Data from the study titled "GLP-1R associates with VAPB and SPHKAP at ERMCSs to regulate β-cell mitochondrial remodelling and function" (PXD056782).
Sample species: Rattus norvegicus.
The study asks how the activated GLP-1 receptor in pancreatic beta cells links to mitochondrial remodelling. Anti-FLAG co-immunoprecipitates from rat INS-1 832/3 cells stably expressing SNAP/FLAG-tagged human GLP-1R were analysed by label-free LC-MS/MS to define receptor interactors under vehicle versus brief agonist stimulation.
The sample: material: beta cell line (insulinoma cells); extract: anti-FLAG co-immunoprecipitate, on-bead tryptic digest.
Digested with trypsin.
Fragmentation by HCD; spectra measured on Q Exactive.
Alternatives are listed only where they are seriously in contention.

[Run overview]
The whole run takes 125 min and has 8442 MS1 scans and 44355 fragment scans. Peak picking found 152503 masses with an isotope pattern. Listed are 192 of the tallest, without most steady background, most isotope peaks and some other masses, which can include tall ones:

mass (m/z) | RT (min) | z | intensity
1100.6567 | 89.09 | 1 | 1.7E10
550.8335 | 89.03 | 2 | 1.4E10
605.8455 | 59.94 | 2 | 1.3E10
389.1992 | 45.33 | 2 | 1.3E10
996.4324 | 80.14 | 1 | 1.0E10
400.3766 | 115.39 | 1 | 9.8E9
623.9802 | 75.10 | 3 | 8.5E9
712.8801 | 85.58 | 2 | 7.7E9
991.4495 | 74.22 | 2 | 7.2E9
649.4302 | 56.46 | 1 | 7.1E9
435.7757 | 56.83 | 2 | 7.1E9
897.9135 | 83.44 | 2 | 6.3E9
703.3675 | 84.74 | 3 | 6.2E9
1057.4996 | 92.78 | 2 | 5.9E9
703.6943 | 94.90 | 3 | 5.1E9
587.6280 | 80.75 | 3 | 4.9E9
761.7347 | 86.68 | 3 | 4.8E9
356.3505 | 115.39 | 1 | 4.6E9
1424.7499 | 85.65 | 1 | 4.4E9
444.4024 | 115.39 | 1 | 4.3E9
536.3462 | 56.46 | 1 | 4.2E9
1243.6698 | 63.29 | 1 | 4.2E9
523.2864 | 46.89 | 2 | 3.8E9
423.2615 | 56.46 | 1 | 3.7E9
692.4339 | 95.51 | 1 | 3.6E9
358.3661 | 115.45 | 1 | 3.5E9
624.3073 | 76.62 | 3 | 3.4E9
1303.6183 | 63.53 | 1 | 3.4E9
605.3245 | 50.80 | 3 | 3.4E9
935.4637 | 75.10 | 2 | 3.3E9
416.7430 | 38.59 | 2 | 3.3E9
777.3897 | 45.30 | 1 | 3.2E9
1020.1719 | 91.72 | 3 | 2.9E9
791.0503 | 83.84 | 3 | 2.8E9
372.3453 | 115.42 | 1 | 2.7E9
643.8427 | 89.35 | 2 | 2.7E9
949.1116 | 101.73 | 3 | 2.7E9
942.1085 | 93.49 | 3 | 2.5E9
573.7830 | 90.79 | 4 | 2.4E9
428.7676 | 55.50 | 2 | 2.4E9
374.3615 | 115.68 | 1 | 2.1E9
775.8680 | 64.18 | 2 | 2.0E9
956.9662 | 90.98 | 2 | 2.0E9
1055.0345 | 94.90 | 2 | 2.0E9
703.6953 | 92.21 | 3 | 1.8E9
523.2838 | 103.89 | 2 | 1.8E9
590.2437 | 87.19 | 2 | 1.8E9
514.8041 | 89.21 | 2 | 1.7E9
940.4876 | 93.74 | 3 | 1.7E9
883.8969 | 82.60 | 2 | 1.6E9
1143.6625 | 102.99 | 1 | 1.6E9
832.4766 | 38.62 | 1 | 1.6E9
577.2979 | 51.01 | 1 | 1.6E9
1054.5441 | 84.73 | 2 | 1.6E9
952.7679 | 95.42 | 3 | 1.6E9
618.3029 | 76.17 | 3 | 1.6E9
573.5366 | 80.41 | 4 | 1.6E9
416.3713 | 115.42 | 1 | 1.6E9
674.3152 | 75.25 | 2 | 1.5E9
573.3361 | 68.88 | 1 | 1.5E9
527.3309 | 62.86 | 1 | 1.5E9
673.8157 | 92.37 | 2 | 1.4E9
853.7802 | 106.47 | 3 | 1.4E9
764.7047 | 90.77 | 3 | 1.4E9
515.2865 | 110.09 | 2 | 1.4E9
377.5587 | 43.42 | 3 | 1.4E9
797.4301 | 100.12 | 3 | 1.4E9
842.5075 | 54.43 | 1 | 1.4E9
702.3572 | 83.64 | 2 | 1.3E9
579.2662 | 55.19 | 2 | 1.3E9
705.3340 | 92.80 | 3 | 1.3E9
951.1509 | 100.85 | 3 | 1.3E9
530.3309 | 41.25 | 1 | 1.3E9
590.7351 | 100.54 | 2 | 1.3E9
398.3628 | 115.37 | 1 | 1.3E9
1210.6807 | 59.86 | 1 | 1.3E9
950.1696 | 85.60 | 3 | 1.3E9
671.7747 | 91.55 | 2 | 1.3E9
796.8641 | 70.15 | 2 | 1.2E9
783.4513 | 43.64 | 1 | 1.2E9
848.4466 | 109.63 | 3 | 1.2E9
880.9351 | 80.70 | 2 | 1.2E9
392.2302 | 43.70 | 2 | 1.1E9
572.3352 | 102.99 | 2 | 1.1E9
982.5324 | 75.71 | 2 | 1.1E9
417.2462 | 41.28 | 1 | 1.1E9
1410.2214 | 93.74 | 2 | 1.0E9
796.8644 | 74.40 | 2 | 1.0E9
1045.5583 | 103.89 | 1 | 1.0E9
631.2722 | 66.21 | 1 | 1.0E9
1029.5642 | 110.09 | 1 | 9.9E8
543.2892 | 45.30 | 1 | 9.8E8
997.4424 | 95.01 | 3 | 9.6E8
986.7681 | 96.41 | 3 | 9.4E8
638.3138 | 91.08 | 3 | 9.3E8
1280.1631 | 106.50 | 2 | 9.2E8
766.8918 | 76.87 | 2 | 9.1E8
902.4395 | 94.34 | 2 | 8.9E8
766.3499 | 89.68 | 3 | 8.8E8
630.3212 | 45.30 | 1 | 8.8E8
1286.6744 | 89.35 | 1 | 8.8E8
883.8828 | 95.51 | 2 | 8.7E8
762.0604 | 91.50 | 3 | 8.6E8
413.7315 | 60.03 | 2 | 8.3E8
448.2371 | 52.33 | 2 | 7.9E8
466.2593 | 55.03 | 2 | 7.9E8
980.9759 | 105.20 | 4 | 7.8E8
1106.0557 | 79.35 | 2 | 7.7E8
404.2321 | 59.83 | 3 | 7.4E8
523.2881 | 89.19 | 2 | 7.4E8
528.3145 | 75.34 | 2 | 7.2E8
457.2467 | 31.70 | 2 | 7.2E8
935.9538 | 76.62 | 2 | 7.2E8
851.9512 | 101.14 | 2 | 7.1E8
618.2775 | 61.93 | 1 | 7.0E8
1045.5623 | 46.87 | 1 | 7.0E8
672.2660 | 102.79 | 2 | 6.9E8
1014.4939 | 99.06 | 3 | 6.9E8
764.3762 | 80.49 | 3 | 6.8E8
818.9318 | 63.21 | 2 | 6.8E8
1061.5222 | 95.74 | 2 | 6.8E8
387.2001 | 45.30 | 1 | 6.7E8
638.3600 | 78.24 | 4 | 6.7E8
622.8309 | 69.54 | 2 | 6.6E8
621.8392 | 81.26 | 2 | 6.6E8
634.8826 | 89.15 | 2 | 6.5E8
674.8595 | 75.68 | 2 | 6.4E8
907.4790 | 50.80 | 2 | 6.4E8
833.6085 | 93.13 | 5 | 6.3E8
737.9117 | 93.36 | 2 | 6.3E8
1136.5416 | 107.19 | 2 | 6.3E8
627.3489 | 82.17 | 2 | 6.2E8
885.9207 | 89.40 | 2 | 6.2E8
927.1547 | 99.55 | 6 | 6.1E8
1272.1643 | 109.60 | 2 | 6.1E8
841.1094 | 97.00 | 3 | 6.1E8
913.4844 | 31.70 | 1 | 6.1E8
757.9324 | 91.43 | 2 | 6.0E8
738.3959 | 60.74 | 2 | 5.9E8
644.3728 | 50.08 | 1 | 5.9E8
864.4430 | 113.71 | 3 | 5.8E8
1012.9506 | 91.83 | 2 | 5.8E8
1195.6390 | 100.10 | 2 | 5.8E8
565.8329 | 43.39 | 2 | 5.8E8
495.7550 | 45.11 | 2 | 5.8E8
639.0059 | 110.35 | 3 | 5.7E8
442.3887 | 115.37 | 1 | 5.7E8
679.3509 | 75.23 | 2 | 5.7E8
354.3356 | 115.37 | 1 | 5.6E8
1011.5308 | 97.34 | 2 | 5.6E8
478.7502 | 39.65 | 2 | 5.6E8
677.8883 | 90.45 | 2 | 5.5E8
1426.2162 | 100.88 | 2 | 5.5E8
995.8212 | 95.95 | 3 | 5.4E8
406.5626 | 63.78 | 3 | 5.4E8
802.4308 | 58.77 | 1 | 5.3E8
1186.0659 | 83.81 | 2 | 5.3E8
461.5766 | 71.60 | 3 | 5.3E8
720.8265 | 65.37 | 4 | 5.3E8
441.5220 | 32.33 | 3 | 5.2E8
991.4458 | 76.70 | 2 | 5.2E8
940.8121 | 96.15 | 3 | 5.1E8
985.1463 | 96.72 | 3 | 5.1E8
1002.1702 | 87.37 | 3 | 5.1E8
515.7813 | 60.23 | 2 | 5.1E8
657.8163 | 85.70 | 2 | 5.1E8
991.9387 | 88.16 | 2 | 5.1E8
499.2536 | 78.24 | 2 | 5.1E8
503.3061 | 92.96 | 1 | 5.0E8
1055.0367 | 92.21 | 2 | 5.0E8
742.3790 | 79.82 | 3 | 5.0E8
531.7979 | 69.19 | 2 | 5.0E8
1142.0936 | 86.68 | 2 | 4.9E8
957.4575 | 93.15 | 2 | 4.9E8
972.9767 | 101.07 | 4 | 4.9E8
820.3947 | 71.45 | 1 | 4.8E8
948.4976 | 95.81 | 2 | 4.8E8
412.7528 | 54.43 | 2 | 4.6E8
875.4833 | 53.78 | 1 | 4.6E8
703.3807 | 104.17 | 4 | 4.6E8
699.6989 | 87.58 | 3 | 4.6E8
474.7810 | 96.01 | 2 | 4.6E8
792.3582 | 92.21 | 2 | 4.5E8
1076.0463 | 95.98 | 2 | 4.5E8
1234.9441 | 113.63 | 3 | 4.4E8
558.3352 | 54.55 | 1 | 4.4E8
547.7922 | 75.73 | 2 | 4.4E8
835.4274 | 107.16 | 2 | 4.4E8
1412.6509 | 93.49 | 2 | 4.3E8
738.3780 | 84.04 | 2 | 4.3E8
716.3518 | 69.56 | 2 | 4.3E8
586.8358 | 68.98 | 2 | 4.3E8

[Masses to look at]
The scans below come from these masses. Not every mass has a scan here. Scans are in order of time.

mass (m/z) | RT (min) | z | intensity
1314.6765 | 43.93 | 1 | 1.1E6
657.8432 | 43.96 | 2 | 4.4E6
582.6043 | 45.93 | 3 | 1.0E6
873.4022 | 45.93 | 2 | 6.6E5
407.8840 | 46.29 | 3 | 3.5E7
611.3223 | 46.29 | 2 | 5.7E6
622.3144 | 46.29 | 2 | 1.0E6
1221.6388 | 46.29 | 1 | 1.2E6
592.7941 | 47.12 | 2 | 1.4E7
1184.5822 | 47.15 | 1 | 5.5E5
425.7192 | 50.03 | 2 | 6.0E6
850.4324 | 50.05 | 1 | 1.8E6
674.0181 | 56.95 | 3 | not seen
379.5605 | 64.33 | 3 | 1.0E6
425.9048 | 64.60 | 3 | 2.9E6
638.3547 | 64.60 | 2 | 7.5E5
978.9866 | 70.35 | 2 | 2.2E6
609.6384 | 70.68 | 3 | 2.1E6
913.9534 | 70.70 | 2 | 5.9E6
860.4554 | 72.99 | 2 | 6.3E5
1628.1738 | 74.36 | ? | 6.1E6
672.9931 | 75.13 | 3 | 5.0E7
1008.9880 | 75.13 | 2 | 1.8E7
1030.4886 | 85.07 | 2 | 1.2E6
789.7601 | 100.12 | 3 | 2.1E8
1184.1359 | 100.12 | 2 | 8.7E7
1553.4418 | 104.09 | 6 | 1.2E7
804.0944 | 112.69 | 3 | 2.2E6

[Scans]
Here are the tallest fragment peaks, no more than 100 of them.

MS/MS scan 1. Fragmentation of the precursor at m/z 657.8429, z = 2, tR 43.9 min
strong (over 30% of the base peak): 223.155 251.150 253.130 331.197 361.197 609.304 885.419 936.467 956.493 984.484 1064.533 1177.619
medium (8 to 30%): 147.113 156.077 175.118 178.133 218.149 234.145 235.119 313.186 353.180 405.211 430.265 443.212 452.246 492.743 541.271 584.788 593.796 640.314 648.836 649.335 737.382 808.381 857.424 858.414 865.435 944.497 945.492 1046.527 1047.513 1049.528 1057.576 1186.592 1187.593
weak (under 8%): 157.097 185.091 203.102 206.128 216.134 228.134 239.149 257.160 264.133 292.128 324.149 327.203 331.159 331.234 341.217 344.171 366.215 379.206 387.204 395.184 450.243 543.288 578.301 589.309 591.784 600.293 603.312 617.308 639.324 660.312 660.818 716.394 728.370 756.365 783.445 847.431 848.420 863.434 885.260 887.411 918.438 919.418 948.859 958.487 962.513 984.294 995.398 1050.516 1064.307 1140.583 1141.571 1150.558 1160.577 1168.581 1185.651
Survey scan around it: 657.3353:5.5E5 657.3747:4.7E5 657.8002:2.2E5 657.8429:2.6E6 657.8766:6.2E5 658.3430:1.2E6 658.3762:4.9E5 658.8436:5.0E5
Proposed peptide: HLQAQGVEVPSK, carrying a sodium ion in place of a proton (+21.982 Da) at an undetermined site
Posterior probability: 90%
Next best: none close
What each peak is: y1 147.113; y2 234.145; y3 331.197; y4 430.265; y7 737.382; y8 865.435; y9 936.467; y10 1064.533; y11 1177.619; y11++ 589.309; b2 251.150; b3 379.206; b4 450.243; b5 578.301; b8 885.419; b8++ 443.212; b9 984.484; b9++ 492.743; b10++ 541.271; b11 1168.581; b11++ 584.788; y2-H2O 216.134; y3-H2O 313.186; y8-H2O 847.431; y8-NH3 848.420; y10-H2O 1046.527; y10-NH3 1047.513; y11-NH3 1160.577; b3-H2O 361.197; b6-H2O 617.308; b11-H2O 1150.558; a2 223.155; a8 857.424; a9 956.493; precursor-H2O++ 648.836; precursor-NH3++ 649.335; GV internal 157.097; PS internal 185.091

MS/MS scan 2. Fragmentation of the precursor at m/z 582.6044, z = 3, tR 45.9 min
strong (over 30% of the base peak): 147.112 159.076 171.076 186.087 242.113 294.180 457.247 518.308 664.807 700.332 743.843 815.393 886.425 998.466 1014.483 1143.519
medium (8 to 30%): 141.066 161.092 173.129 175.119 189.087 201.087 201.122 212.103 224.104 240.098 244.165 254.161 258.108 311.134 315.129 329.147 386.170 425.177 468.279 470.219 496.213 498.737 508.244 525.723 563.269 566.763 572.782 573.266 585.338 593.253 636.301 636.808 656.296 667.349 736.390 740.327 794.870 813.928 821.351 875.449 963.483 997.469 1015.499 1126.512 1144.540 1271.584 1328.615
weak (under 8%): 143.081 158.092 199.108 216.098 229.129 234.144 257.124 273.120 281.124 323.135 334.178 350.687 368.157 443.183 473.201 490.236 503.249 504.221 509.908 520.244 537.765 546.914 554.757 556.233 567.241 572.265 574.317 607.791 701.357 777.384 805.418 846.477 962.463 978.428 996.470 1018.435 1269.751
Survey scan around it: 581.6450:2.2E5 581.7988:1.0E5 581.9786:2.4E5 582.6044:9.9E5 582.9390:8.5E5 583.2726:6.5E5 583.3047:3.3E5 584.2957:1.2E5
Proposed peptide: ASTSAGGAEQADDKYFK
Posterior probability: 99%
Next best: none close
What each peak is: y1 147.112; y2 294.180; y3 457.247; y3++ 229.129; y4 585.338; y5++ 350.687; y6 815.393; y7 886.425; y8 1014.483; y9 1143.519; y9++ 572.265; y10++ 607.791; y11 1271.584; y11++ 636.301; y12 1328.615; y12++ 664.807; y13++ 700.332; y14++ 743.843; b2 159.076; y8-H2O 996.470; y8-NH3 997.469; y8-H2O++ 498.737; y9-NH3 1126.512; y9-H2O++ 563.269; y12-NH3++ 656.296; b2-H2O 141.066; b3-H2O 242.113; b4-H2O 329.147; ST-CO internal 161.092; ST-H2O internal 171.076; AGG internal 186.087; ST internal 189.087; AE internal 201.087; SAG internal 216.098; EQ-H2O internal 240.098; AGGA internal 257.124; EQ internal 258.108; SAGG internal 273.120; QAD internal 315.129

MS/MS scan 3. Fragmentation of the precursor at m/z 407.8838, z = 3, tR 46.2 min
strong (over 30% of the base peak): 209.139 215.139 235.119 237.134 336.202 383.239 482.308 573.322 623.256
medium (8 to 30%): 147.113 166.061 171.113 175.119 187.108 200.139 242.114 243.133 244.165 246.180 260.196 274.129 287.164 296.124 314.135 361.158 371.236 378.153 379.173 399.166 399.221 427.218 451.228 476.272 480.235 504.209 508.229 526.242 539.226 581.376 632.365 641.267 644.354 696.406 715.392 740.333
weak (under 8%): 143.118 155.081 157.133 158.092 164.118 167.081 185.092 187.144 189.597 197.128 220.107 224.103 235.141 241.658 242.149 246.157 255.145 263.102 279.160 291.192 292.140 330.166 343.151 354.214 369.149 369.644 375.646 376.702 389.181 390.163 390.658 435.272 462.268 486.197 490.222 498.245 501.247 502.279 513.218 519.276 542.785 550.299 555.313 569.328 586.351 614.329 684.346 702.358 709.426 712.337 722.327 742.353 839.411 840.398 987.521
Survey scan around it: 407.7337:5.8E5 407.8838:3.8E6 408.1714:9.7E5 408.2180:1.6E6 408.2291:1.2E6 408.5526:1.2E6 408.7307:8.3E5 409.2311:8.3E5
Proposed peptide: HPGSFDVVHVK
Posterior probability: 99%
Next best: none close
What each peak is: y1 147.113; y2 246.180; y3 383.239; y4 482.308; y4++ 241.658; y5 581.376; y5++ 291.192; y6 696.406; y9 987.521; b2 235.119; b3 292.140; b4 379.173; b5 526.242; b6 641.267; b7 740.333; b8 839.411; b3-H2O 274.129; b4-H2O 361.158; b5-H2O 508.229; b6-H2O 623.256; b7-H2O 722.327; a5 498.245; a7 712.337; PGS-H2O internal 224.103; PGS internal 242.114; VVH internal 336.202; PGSF internal 389.181; VVHV internal 435.272; DVVH internal 451.228; PGSFD internal 504.209

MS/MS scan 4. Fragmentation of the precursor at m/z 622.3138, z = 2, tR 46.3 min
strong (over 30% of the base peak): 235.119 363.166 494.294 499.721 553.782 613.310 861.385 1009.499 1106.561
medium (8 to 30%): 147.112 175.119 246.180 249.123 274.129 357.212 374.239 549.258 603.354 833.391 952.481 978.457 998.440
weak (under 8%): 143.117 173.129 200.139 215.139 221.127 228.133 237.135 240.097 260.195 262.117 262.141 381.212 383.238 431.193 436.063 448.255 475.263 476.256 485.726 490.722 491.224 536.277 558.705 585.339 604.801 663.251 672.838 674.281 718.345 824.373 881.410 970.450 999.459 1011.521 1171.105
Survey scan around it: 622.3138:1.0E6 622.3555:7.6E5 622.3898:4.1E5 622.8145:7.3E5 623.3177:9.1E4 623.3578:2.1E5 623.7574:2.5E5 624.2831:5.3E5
Against scan 3, this peptide measures about 21.98 Da heavier. Shared peaks include scan 3's b2, y1, y2 and y3. Shifted by that mass: that scan's b6 to 663.251, b8 to 861.385, y9 to 1009.499.
Proposed peptide: HPGSFDVVHVK with a sodium ion in place of a proton (+21.982 Da); the site is not settled
Posterior probability: 90%
Next best: none close
What each peak is: y1 147.112; y2 246.180; y3 383.238; y8 952.481; y9 1009.499; y10 1106.561; y10++ 553.782; b2 235.119; b6 663.251; b8 861.385; b8++ 431.193; b9 998.440; b9++ 499.721; b10++ 549.258; b3-H2O 274.129; b9-H2O++ 490.722; a8 833.391; a9 970.450; precursor-H2O++ 613.310; VH internal 237.135; b9-H2O++ 13C 491.224

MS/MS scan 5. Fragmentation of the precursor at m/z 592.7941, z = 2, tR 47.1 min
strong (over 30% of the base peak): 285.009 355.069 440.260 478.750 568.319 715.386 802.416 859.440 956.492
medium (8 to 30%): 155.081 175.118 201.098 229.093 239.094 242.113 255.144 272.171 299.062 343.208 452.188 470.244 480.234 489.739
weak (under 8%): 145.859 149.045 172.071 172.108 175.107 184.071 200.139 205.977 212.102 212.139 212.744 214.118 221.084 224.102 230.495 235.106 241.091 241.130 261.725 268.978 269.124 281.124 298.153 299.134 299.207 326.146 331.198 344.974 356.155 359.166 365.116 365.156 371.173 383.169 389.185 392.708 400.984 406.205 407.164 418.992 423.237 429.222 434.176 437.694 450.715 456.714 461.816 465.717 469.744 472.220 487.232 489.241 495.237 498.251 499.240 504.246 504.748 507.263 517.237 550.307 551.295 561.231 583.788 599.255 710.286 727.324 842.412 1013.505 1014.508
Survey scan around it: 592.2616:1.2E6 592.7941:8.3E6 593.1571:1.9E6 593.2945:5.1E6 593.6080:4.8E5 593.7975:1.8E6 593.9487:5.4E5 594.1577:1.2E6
Proposed peptide: GGGGPGSFQPAPR
Posterior probability: 99%
Next best: none close
What each peak is: y1 175.118; y2 272.171; y3 343.208; y4 440.260; y5 568.319; y6 715.386; y7 802.416; y8 859.440; y9 956.492; y9++ 478.750; y10 1013.505; y10++ 507.263; b3 172.071; b4 229.093; b5 326.146; b6 383.169; y2-NH3 255.144; y4-NH3 423.237; y5-NH3 551.295; y7-H2O++ 392.708; y8-NH3 842.412; y9-H2O++ 469.744; y10-H2O++ 498.251; b6-H2O 365.156; b7-H2O 452.188; b8-H2O 599.255; a4 201.098; a5 298.153; precursor-H2O++ 583.788; GP internal 155.081; GGP internal 212.102; PGS-H2O internal 224.102; SF internal 235.106; PGS internal 242.113; GGGP internal 269.124; GPGS internal 299.134; PGSFQ internal 517.237; y9-H2O++ 13C 470.244

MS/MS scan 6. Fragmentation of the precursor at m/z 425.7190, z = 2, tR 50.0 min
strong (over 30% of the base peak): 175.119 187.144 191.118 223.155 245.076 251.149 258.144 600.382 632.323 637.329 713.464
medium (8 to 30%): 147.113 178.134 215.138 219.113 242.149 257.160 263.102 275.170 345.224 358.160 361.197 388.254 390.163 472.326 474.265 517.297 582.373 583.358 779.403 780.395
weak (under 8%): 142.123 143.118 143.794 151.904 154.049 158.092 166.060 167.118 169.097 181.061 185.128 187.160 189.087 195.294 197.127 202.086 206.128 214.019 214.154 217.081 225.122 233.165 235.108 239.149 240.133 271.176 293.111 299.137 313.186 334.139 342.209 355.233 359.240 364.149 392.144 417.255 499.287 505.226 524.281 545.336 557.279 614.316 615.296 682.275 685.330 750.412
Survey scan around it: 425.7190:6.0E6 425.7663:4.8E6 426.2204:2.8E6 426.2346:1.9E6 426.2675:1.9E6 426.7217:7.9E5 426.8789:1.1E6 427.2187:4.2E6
Proposed peptide: AFDELQK
Posterior probability: 99%
Next best: none close
What each peak is: y1 147.113; y2 275.170; y3 388.254; y4 517.297; y5 632.323; b2 219.113; b3 334.139; y2-H2O 257.160; y2-NH3 258.144; y4-H2O 499.287; y5-H2O 614.316; y5-NH3 615.296; a2 191.118; DEL internal 358.160; FDE internal 392.144; FDEL internal 505.226

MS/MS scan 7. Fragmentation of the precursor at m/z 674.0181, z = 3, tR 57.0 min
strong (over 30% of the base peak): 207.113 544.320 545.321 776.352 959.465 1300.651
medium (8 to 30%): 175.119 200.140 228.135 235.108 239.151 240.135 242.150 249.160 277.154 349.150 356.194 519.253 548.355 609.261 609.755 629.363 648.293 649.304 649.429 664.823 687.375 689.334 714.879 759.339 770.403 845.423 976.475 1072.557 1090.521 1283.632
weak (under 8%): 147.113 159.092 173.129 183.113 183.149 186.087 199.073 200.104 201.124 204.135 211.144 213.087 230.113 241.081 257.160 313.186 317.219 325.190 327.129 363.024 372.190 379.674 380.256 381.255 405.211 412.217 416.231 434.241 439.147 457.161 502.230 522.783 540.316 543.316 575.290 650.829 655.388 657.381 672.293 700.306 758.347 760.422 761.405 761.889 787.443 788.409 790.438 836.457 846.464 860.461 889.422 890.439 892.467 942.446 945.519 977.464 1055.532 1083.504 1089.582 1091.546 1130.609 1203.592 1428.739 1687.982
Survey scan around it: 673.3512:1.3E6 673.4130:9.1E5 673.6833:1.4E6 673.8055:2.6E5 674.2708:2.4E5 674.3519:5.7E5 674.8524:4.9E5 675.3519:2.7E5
Proposed peptide: YANIQKPLNSIQENTER with an M+2 precursor
Posterior probability: 99%
Next best: none close
What each peak is: y1 175.119; y3 405.211; y4 519.253; y5 648.293; y6 776.352; y7 889.422; y8 976.475; y9 1090.521; y10 1203.592; y11 1300.651; y11++ 650.829; y12 1428.739; y12++ 714.879; y15++ 892.467; b2 235.108; b3 349.150; y4-NH3 502.230; y6-H2O 758.347; y6-NH3 759.339; y6-H2O++ 379.674; y11-NH3 1283.632; y13-NH3++ 770.403; a2 207.113; NIQ internal 356.194; PLNS internal 412.217

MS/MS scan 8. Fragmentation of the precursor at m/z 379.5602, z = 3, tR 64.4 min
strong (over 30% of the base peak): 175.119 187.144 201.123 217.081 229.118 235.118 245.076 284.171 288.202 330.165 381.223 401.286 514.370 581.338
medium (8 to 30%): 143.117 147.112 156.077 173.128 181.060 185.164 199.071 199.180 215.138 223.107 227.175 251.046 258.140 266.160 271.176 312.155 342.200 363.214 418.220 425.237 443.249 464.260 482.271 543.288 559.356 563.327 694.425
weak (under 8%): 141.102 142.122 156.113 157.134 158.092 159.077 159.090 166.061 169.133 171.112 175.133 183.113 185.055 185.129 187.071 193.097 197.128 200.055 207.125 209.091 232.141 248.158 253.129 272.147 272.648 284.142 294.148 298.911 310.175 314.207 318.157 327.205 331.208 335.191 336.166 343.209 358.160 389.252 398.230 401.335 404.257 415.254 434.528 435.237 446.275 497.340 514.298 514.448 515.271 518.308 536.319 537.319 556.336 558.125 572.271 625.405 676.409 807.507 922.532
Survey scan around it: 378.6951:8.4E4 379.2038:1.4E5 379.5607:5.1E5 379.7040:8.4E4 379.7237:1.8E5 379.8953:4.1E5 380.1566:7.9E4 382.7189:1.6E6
Proposed peptide: TLDLLVTPHK
Posterior probability: 99%
Next best: none close
What each peak is: y1 147.112; y2 284.171; y3 381.223; y4 482.271; y5 581.338; y6 694.425; y7 807.507; y7++ 404.257; y8 922.532; y9++ 518.308; b2 215.138; b3 330.165; b4 443.249; b5 556.336; y2-H2O 266.160; y3-H2O 363.214; y4-H2O 464.260; y5-H2O 563.327; y6-H2O 676.409; b2-H2O 197.128; b3-H2O 312.155; b4-H2O 425.237; a2 187.144; a4 415.254; LVT internal 314.207; TPH-H2O internal 318.157; TPH internal 336.166; LDL internal 342.200

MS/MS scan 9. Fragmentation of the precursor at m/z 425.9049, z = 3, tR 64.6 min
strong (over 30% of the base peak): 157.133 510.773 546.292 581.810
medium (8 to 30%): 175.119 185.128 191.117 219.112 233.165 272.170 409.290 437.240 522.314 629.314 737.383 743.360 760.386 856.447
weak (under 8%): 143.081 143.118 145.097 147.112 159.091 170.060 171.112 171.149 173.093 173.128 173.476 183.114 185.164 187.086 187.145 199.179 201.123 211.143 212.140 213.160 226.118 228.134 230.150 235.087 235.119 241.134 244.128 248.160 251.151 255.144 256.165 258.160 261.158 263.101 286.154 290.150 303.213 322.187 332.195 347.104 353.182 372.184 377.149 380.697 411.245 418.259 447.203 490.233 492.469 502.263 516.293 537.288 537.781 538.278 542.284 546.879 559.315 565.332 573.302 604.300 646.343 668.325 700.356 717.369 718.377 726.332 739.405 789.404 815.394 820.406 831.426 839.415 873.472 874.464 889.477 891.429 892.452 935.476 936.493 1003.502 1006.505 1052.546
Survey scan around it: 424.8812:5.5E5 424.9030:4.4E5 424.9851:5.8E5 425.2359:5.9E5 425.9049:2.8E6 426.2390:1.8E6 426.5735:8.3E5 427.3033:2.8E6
Proposed peptide: LAAFLNSMRPR
Posterior probability: 99%
Next best: none close
What each peak is: y1 175.119; y2 272.170; y4 559.315; y5 646.343; y6 760.386; y6++ 380.697; y7 873.472; y7++ 437.240; y8++ 510.773; y9++ 546.292; y10++ 581.810; b2 185.128; b3 256.165; y2-NH3 255.144; y3-NH3 411.245; y4-NH3 542.284; y5-NH3 629.314; y6-NH3 743.360; y6-NH3++ 372.184; y7-NH3 856.447; y8-NH3++ 502.263; y9-H2O++ 537.288; y9-NH3++ 537.781; y10-NH3++ 573.302; a2 157.133; AA internal 143.081; AF-CO internal 191.117; AF internal 219.112; LN internal 228.134; FL-CO internal 233.165; FL internal 261.158; AAF internal 290.150; AFL internal 332.195; y9-NH3++ 13C 538.278

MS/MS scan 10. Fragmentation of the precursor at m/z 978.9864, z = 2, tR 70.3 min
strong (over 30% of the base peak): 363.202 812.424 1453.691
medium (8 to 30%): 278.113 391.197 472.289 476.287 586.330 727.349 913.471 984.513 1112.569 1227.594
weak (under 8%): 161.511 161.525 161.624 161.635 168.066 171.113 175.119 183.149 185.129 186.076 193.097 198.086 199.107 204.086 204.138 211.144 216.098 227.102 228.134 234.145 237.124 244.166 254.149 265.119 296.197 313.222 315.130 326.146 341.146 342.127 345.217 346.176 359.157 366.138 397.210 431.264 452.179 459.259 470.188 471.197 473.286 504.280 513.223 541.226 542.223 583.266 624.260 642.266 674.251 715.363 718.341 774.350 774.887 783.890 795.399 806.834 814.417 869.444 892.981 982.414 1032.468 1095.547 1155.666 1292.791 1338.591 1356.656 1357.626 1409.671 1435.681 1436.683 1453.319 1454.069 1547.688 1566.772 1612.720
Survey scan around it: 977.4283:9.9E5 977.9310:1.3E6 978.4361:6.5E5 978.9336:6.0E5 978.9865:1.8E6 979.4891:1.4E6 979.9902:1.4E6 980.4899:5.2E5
Proposed peptide: LGGYLPEDQATPENPTVR
Posterior probability: 99%
Next best: none close
What each peak is: y1 175.119; y4 472.289; y5 586.330; y7 812.424; y8 913.471; y9 984.513; y10 1112.569; y11 1227.594; y13 1453.691; y13++ 727.349; y14 1566.772; y14++ 783.890; b2 171.113; b3 228.134; b4 391.197; b5 504.280; y7-NH3 795.399; y10-NH3 1095.547; y13-H2O 1435.681; y13-H2O++ 718.341; y14-H2O++ 774.887; a4 363.202; a5 476.287; LP-CO internal 183.149; TP internal 199.107; LP internal 211.144; PE internal 227.102; GGY internal 278.113; DQA internal 315.130; PEN internal 341.146; PED internal 342.127; PEDQ internal 470.188; PEDQA internal 541.226

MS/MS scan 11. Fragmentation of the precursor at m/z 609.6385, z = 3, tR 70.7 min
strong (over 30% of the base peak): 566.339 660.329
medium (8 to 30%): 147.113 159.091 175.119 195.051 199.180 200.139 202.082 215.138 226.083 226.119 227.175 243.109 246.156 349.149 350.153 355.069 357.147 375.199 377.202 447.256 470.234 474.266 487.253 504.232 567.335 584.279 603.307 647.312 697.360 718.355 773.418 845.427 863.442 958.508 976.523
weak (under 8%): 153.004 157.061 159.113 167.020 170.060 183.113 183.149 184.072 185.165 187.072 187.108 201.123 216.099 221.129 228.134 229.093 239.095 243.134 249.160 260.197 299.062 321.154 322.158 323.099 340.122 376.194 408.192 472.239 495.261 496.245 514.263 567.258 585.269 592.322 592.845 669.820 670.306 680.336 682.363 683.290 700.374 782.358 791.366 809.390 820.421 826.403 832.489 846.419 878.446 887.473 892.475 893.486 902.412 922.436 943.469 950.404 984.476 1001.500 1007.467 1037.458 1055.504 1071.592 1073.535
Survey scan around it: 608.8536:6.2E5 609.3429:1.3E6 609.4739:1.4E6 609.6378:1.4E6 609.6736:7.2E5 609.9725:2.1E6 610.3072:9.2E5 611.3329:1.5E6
Proposed peptide: NQNINLENNLGEVEAR
Posterior probability: 99%
Next best: none close
What each peak is: y1 175.119; y2 246.156; y3 375.199; y4 474.266; y5 603.307; y6 660.329; y7 773.418; y9 1001.500; b2 243.109; b3 357.147; b4 470.234; b5 584.279; b6 697.360; b7 826.403; y6-NH3++ 322.158; y9-NH3 984.476; b2-NH3 226.083; b3-NH3 340.122; b5-NH3 567.258; b6-NH3 680.336; b8-H2O 922.436; b9-NH3 1037.458

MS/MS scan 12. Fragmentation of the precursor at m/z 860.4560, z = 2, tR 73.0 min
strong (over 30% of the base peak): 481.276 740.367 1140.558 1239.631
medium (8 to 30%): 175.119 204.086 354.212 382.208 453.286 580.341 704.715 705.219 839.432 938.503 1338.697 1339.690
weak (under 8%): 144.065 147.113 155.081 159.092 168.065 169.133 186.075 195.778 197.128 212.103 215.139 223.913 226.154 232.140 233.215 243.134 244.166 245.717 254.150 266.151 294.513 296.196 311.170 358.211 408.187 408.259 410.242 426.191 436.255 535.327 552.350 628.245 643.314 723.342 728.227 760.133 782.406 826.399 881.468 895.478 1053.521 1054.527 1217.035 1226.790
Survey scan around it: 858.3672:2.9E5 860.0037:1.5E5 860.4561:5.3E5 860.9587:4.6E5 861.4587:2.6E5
Proposed peptide: AGGPVVVSDVVPGGPAEGR
Posterior probability: 99%
Next best: none close
What each peak is: y1 175.119; y2 232.140; y7 643.314; y8 740.367; y9 839.432; y10 938.503; y11 1053.521; y12 1140.558; y13 1239.631; y14 1338.697; b5 382.208; b6 481.276; b7 580.341; b9 782.406; b10 881.468; y8-NH3 723.342; a5 354.212; a7 552.350; GP internal 155.081; PV-CO internal 169.133; PV internal 197.128; GGP internal 212.103; GPV internal 254.150; PVV internal 296.196; GGPV internal 311.170; y11 13C 1054.527; y14 13C 1339.690

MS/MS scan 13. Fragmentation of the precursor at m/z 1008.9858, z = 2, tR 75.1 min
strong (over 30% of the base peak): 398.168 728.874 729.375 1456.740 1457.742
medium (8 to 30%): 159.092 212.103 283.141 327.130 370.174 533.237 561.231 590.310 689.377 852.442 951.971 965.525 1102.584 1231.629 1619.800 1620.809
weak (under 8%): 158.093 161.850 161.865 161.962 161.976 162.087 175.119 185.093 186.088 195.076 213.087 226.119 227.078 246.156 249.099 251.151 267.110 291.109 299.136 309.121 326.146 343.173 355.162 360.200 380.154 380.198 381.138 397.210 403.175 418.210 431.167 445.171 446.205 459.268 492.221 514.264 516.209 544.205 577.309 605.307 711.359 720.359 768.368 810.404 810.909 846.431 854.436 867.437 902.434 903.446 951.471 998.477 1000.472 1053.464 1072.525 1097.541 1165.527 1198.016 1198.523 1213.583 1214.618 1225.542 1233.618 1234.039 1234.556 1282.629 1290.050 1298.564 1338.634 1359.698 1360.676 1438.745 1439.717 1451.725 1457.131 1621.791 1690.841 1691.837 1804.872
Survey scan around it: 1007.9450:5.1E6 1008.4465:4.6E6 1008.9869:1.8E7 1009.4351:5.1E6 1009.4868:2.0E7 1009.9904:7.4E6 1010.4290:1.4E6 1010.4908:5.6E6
Proposed peptide: DPNAYPQEHLYVMVNAR
Posterior probability: 99%
Next best: none close
What each peak is: y1 175.119; y2 246.156; y3 360.200; y4 459.268; y5 590.310; y6 689.377; y7 852.442; y8 965.525; y9 1102.584; y10 1231.629; y11 1359.698; y12 1456.740; y12++ 728.874; y13 1619.800; y13++ 810.404; y14 1690.841; y15 1804.872; y16++ 951.471; b2 213.087; b3 327.130; b4 398.168; b5 561.231; b10 1165.527; y1-NH3 158.093; y3-NH3 343.173; y12-NH3 1439.717; y12-NH3++ 720.359; b2-H2O 195.076; b3-H2O 309.121; b4-H2O 380.154; b4-NH3 381.138; b5-NH3 544.205; a2 185.093; a3 299.136; a4 370.174; a5 533.237; precursor-NH3++ 1000.472; NA internal 186.088; PN internal 212.103; PQ internal 226.119; EH-H2O internal 249.099; HL internal 251.151; EH internal 267.110; PNA internal 283.141; PQE internal 355.162; PNAY internal 446.205; PQEH internal 492.221; PQEHL internal 605.307; PQEHLY internal 768.368; y12++ 13C 729.375; y13++ 13C 810.909; y16++ 13C 951.971; y12 13C 1457.742; y13 13C 1620.809; y14 13C 1691.837

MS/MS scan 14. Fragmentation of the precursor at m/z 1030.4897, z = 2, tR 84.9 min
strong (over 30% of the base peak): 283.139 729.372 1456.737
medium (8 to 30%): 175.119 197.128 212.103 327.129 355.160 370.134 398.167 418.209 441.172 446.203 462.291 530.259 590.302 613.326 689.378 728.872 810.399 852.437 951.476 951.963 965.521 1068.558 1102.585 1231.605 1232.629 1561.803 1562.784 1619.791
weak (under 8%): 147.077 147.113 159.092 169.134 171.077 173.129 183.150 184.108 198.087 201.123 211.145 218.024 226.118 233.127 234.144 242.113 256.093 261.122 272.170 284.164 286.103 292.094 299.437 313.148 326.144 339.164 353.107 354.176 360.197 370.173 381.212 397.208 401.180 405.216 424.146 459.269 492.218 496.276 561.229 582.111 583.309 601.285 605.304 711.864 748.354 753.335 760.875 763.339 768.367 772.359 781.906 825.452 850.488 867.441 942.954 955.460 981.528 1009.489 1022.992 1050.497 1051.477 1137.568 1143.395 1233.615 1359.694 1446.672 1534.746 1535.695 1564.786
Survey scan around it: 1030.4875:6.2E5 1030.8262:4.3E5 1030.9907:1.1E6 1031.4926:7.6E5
Relative to scan 13, this peptide measures about 43.01 Da heavier. The peaks in common include that scan's y9, y10, y11, y12, y12++, y13, y13++ and y16++. Shifted by that mass: scan 13's b2 to 256.093, b3 to 370.134, b4 to 441.172.
Proposed peptide: [Carbamyl]-DPNAYPQEHLYVMVNAR
Posterior probability: 85%
Next best: none close
What each peak is: y1 175.119; y3 360.197; y4 459.269; y5 590.302; y6 689.378; y7 852.437; y8 965.521; y9 1102.585; y10 1231.605; y11 1359.694; y12 1456.737; y12++ 728.872; y13 1619.791; y13++ 810.399; y16++ 951.476; b2 256.093; b3 370.134; b4 441.172; y16-NH3++ 942.954; b3-NH3 353.107; b4-NH3 424.146; PN-CO internal 184.108; PN internal 212.103; PQ internal 226.118; YP-CO internal 233.127; YP internal 261.122; PNA internal 283.139; PQE internal 355.160; PNAY internal 446.203; PQEH internal 492.218; PQEHL internal 605.304; PQEHLY internal 768.367; y12++ 13C 729.372

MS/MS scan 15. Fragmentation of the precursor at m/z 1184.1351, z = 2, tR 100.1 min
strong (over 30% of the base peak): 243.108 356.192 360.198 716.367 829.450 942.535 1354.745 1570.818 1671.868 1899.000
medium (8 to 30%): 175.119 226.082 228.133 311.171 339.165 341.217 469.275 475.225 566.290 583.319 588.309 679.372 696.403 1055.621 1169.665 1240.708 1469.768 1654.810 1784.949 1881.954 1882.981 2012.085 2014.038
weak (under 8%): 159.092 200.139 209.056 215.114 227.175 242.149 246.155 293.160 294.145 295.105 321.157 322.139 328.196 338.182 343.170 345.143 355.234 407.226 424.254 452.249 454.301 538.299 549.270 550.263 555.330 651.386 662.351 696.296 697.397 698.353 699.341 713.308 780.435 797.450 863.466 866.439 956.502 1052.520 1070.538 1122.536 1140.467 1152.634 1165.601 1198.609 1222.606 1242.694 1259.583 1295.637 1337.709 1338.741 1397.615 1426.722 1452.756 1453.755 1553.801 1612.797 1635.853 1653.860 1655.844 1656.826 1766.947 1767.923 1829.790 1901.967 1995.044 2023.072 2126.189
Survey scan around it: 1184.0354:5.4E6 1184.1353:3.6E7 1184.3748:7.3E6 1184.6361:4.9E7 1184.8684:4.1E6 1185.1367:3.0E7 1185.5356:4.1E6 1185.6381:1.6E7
Proposed peptide: NQILNLTTDNANILLQIDNAR
Posterior probability: 99%
Next best: none close
What each peak is: y1 175.119; y2 246.155; y3 360.198; y4 475.225; y5 588.309; y6 716.367; y7 829.450; y8 942.535; y9 1055.621; y10 1169.665; y11 1240.708; y12 1354.745; y13 1469.768; y14 1570.818; y15 1671.868; y16 1784.949; y17 1899.000; y18 2012.085; b2 243.108; b3 356.192; b4 469.275; b5 583.319; b6 696.403; b7 797.450; b11 1198.609; y3-NH3 343.170; y6-H2O 698.353; y6-NH3 699.341; y10-NH3 1152.634; y12-NH3 1337.709; y14-NH3 1553.801; y15-H2O 1653.860; y16-H2O 1766.947; y16-NH3 1767.923; y17-NH3 1881.954; y18-NH3 1995.044; b2-NH3 226.082; b3-H2O 338.182; b3-NH3 339.165; b4-NH3 452.249; b5-NH3 566.290; b6-NH3 679.372; a2 215.114; a3 328.196; LN-CO internal 200.139; IL internal 227.175; LN internal 228.133; QI internal 242.149; ILN internal 341.217; QIL internal 355.234; ILNL internal 454.301

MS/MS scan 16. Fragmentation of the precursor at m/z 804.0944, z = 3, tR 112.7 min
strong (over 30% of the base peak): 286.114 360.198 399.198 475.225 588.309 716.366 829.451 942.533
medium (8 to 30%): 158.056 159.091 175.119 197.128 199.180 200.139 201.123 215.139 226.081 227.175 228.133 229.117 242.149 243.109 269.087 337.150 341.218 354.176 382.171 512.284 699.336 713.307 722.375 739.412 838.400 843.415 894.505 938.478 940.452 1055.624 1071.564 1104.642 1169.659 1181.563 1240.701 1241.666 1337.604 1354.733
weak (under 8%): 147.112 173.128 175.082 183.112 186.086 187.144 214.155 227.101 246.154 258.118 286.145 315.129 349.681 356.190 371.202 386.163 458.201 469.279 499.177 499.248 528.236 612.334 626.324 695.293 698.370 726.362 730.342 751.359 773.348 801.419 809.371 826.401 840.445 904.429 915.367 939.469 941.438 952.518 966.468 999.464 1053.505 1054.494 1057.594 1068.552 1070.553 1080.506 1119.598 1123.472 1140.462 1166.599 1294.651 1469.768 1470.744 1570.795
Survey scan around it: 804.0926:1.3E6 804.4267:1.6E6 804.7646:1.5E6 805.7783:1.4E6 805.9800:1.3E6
Compared with scan 15, this peptide measures about 43.01 Da heavier. The peaks in common include that scan's y6, y7, y8, y9, y10, y11, y12 and y13. Moved by the same mass: that scan's b2 to 286.114, b3 to 399.198, b4 to 512.284, b5 to 626.324, b6 to 739.412.
Proposed peptide: [Carbamyl]-NQILNLTTDNANILLQIDNAR
Posterior probability: 90%
Next best: none close
What each peak is: y1 175.119; y2 246.154; y3 360.198; y4 475.225; y5 588.309; y6 716.366; y7 829.451; y8 942.533; y9 1055.624; y10 1169.659; y11 1240.701; y12 1354.733; y13 1469.768; b1 158.056; b2 286.114; b3 399.198; b4 512.284; b5 626.324; b6 739.412; y4-NH3 458.201; y5-NH3++ 286.145; y6-NH3 699.336; y6-H2O++ 349.681; y11-NH3++ 612.334; b2-NH3 269.087; b3-NH3 382.171; b6-NH3 722.375; a2 258.118; a3 371.202; NA internal 186.086; LT-CO internal 187.144; LT-H2O internal 197.128; IL-CO internal 199.180; LN-CO internal 200.139; ID-CO internal 201.123; QI-CO internal 214.155; LT internal 215.139; IL internal 227.175; LN internal 228.133; ID internal 229.117; QI internal 242.149; ILN internal 341.218; QILN internal 469.279

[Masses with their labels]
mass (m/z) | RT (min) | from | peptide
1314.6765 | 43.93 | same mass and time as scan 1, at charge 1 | HLQAQGVEVPSK with a sodium ion in place of a proton (+21.982 Da); the site is not settled
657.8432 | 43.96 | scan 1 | HLQAQGVEVPSK with a sodium ion in place of a proton (+21.982 Da); the site is not settled
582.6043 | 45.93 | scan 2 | ASTSAGGAEQADDKYFK
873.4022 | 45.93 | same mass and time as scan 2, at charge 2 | ASTSAGGAEQADDKYFK
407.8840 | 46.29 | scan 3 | HPGSFDVVHVK
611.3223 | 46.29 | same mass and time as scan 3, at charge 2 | HPGSFDVVHVK
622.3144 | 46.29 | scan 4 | HPGSFDVVHVK with a sodium ion in place of a proton (+21.982 Da) (unlocalised)
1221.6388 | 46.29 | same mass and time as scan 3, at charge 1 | HPGSFDVVHVK
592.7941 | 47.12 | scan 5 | GGGGPGSFQPAPR
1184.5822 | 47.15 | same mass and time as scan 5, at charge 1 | GGGGPGSFQPAPR
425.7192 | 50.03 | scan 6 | AFDELQK
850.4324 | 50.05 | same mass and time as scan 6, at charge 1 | AFDELQK
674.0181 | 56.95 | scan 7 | YANIQKPLNSIQENTER with an M+2 precursor
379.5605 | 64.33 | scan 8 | TLDLLVTPHK
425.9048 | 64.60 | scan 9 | LAAFLNSMRPR
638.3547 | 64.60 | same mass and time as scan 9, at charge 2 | LAAFLNSMRPR
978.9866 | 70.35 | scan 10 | LGGYLPEDQATPENPTVR
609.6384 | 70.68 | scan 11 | NQNINLENNLGEVEAR
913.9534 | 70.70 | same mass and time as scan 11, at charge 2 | NQNINLENNLGEVEAR
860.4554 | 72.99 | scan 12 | AGGPVVVSDVVPGGPAEGR
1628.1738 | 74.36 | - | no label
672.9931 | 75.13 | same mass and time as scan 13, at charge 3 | DPNAYPQEHLYVMVNAR
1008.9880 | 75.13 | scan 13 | DPNAYPQEHLYVMVNAR
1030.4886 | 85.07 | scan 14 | [Carbamyl]-DPNAYPQEHLYVMVNAR
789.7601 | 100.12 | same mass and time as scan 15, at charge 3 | NQILNLTTDNANILLQIDNAR
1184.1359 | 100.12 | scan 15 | NQILNLTTDNANILLQIDNAR
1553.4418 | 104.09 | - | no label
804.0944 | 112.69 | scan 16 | [Carbamyl]-NQILNLTTDNANILLQIDNAR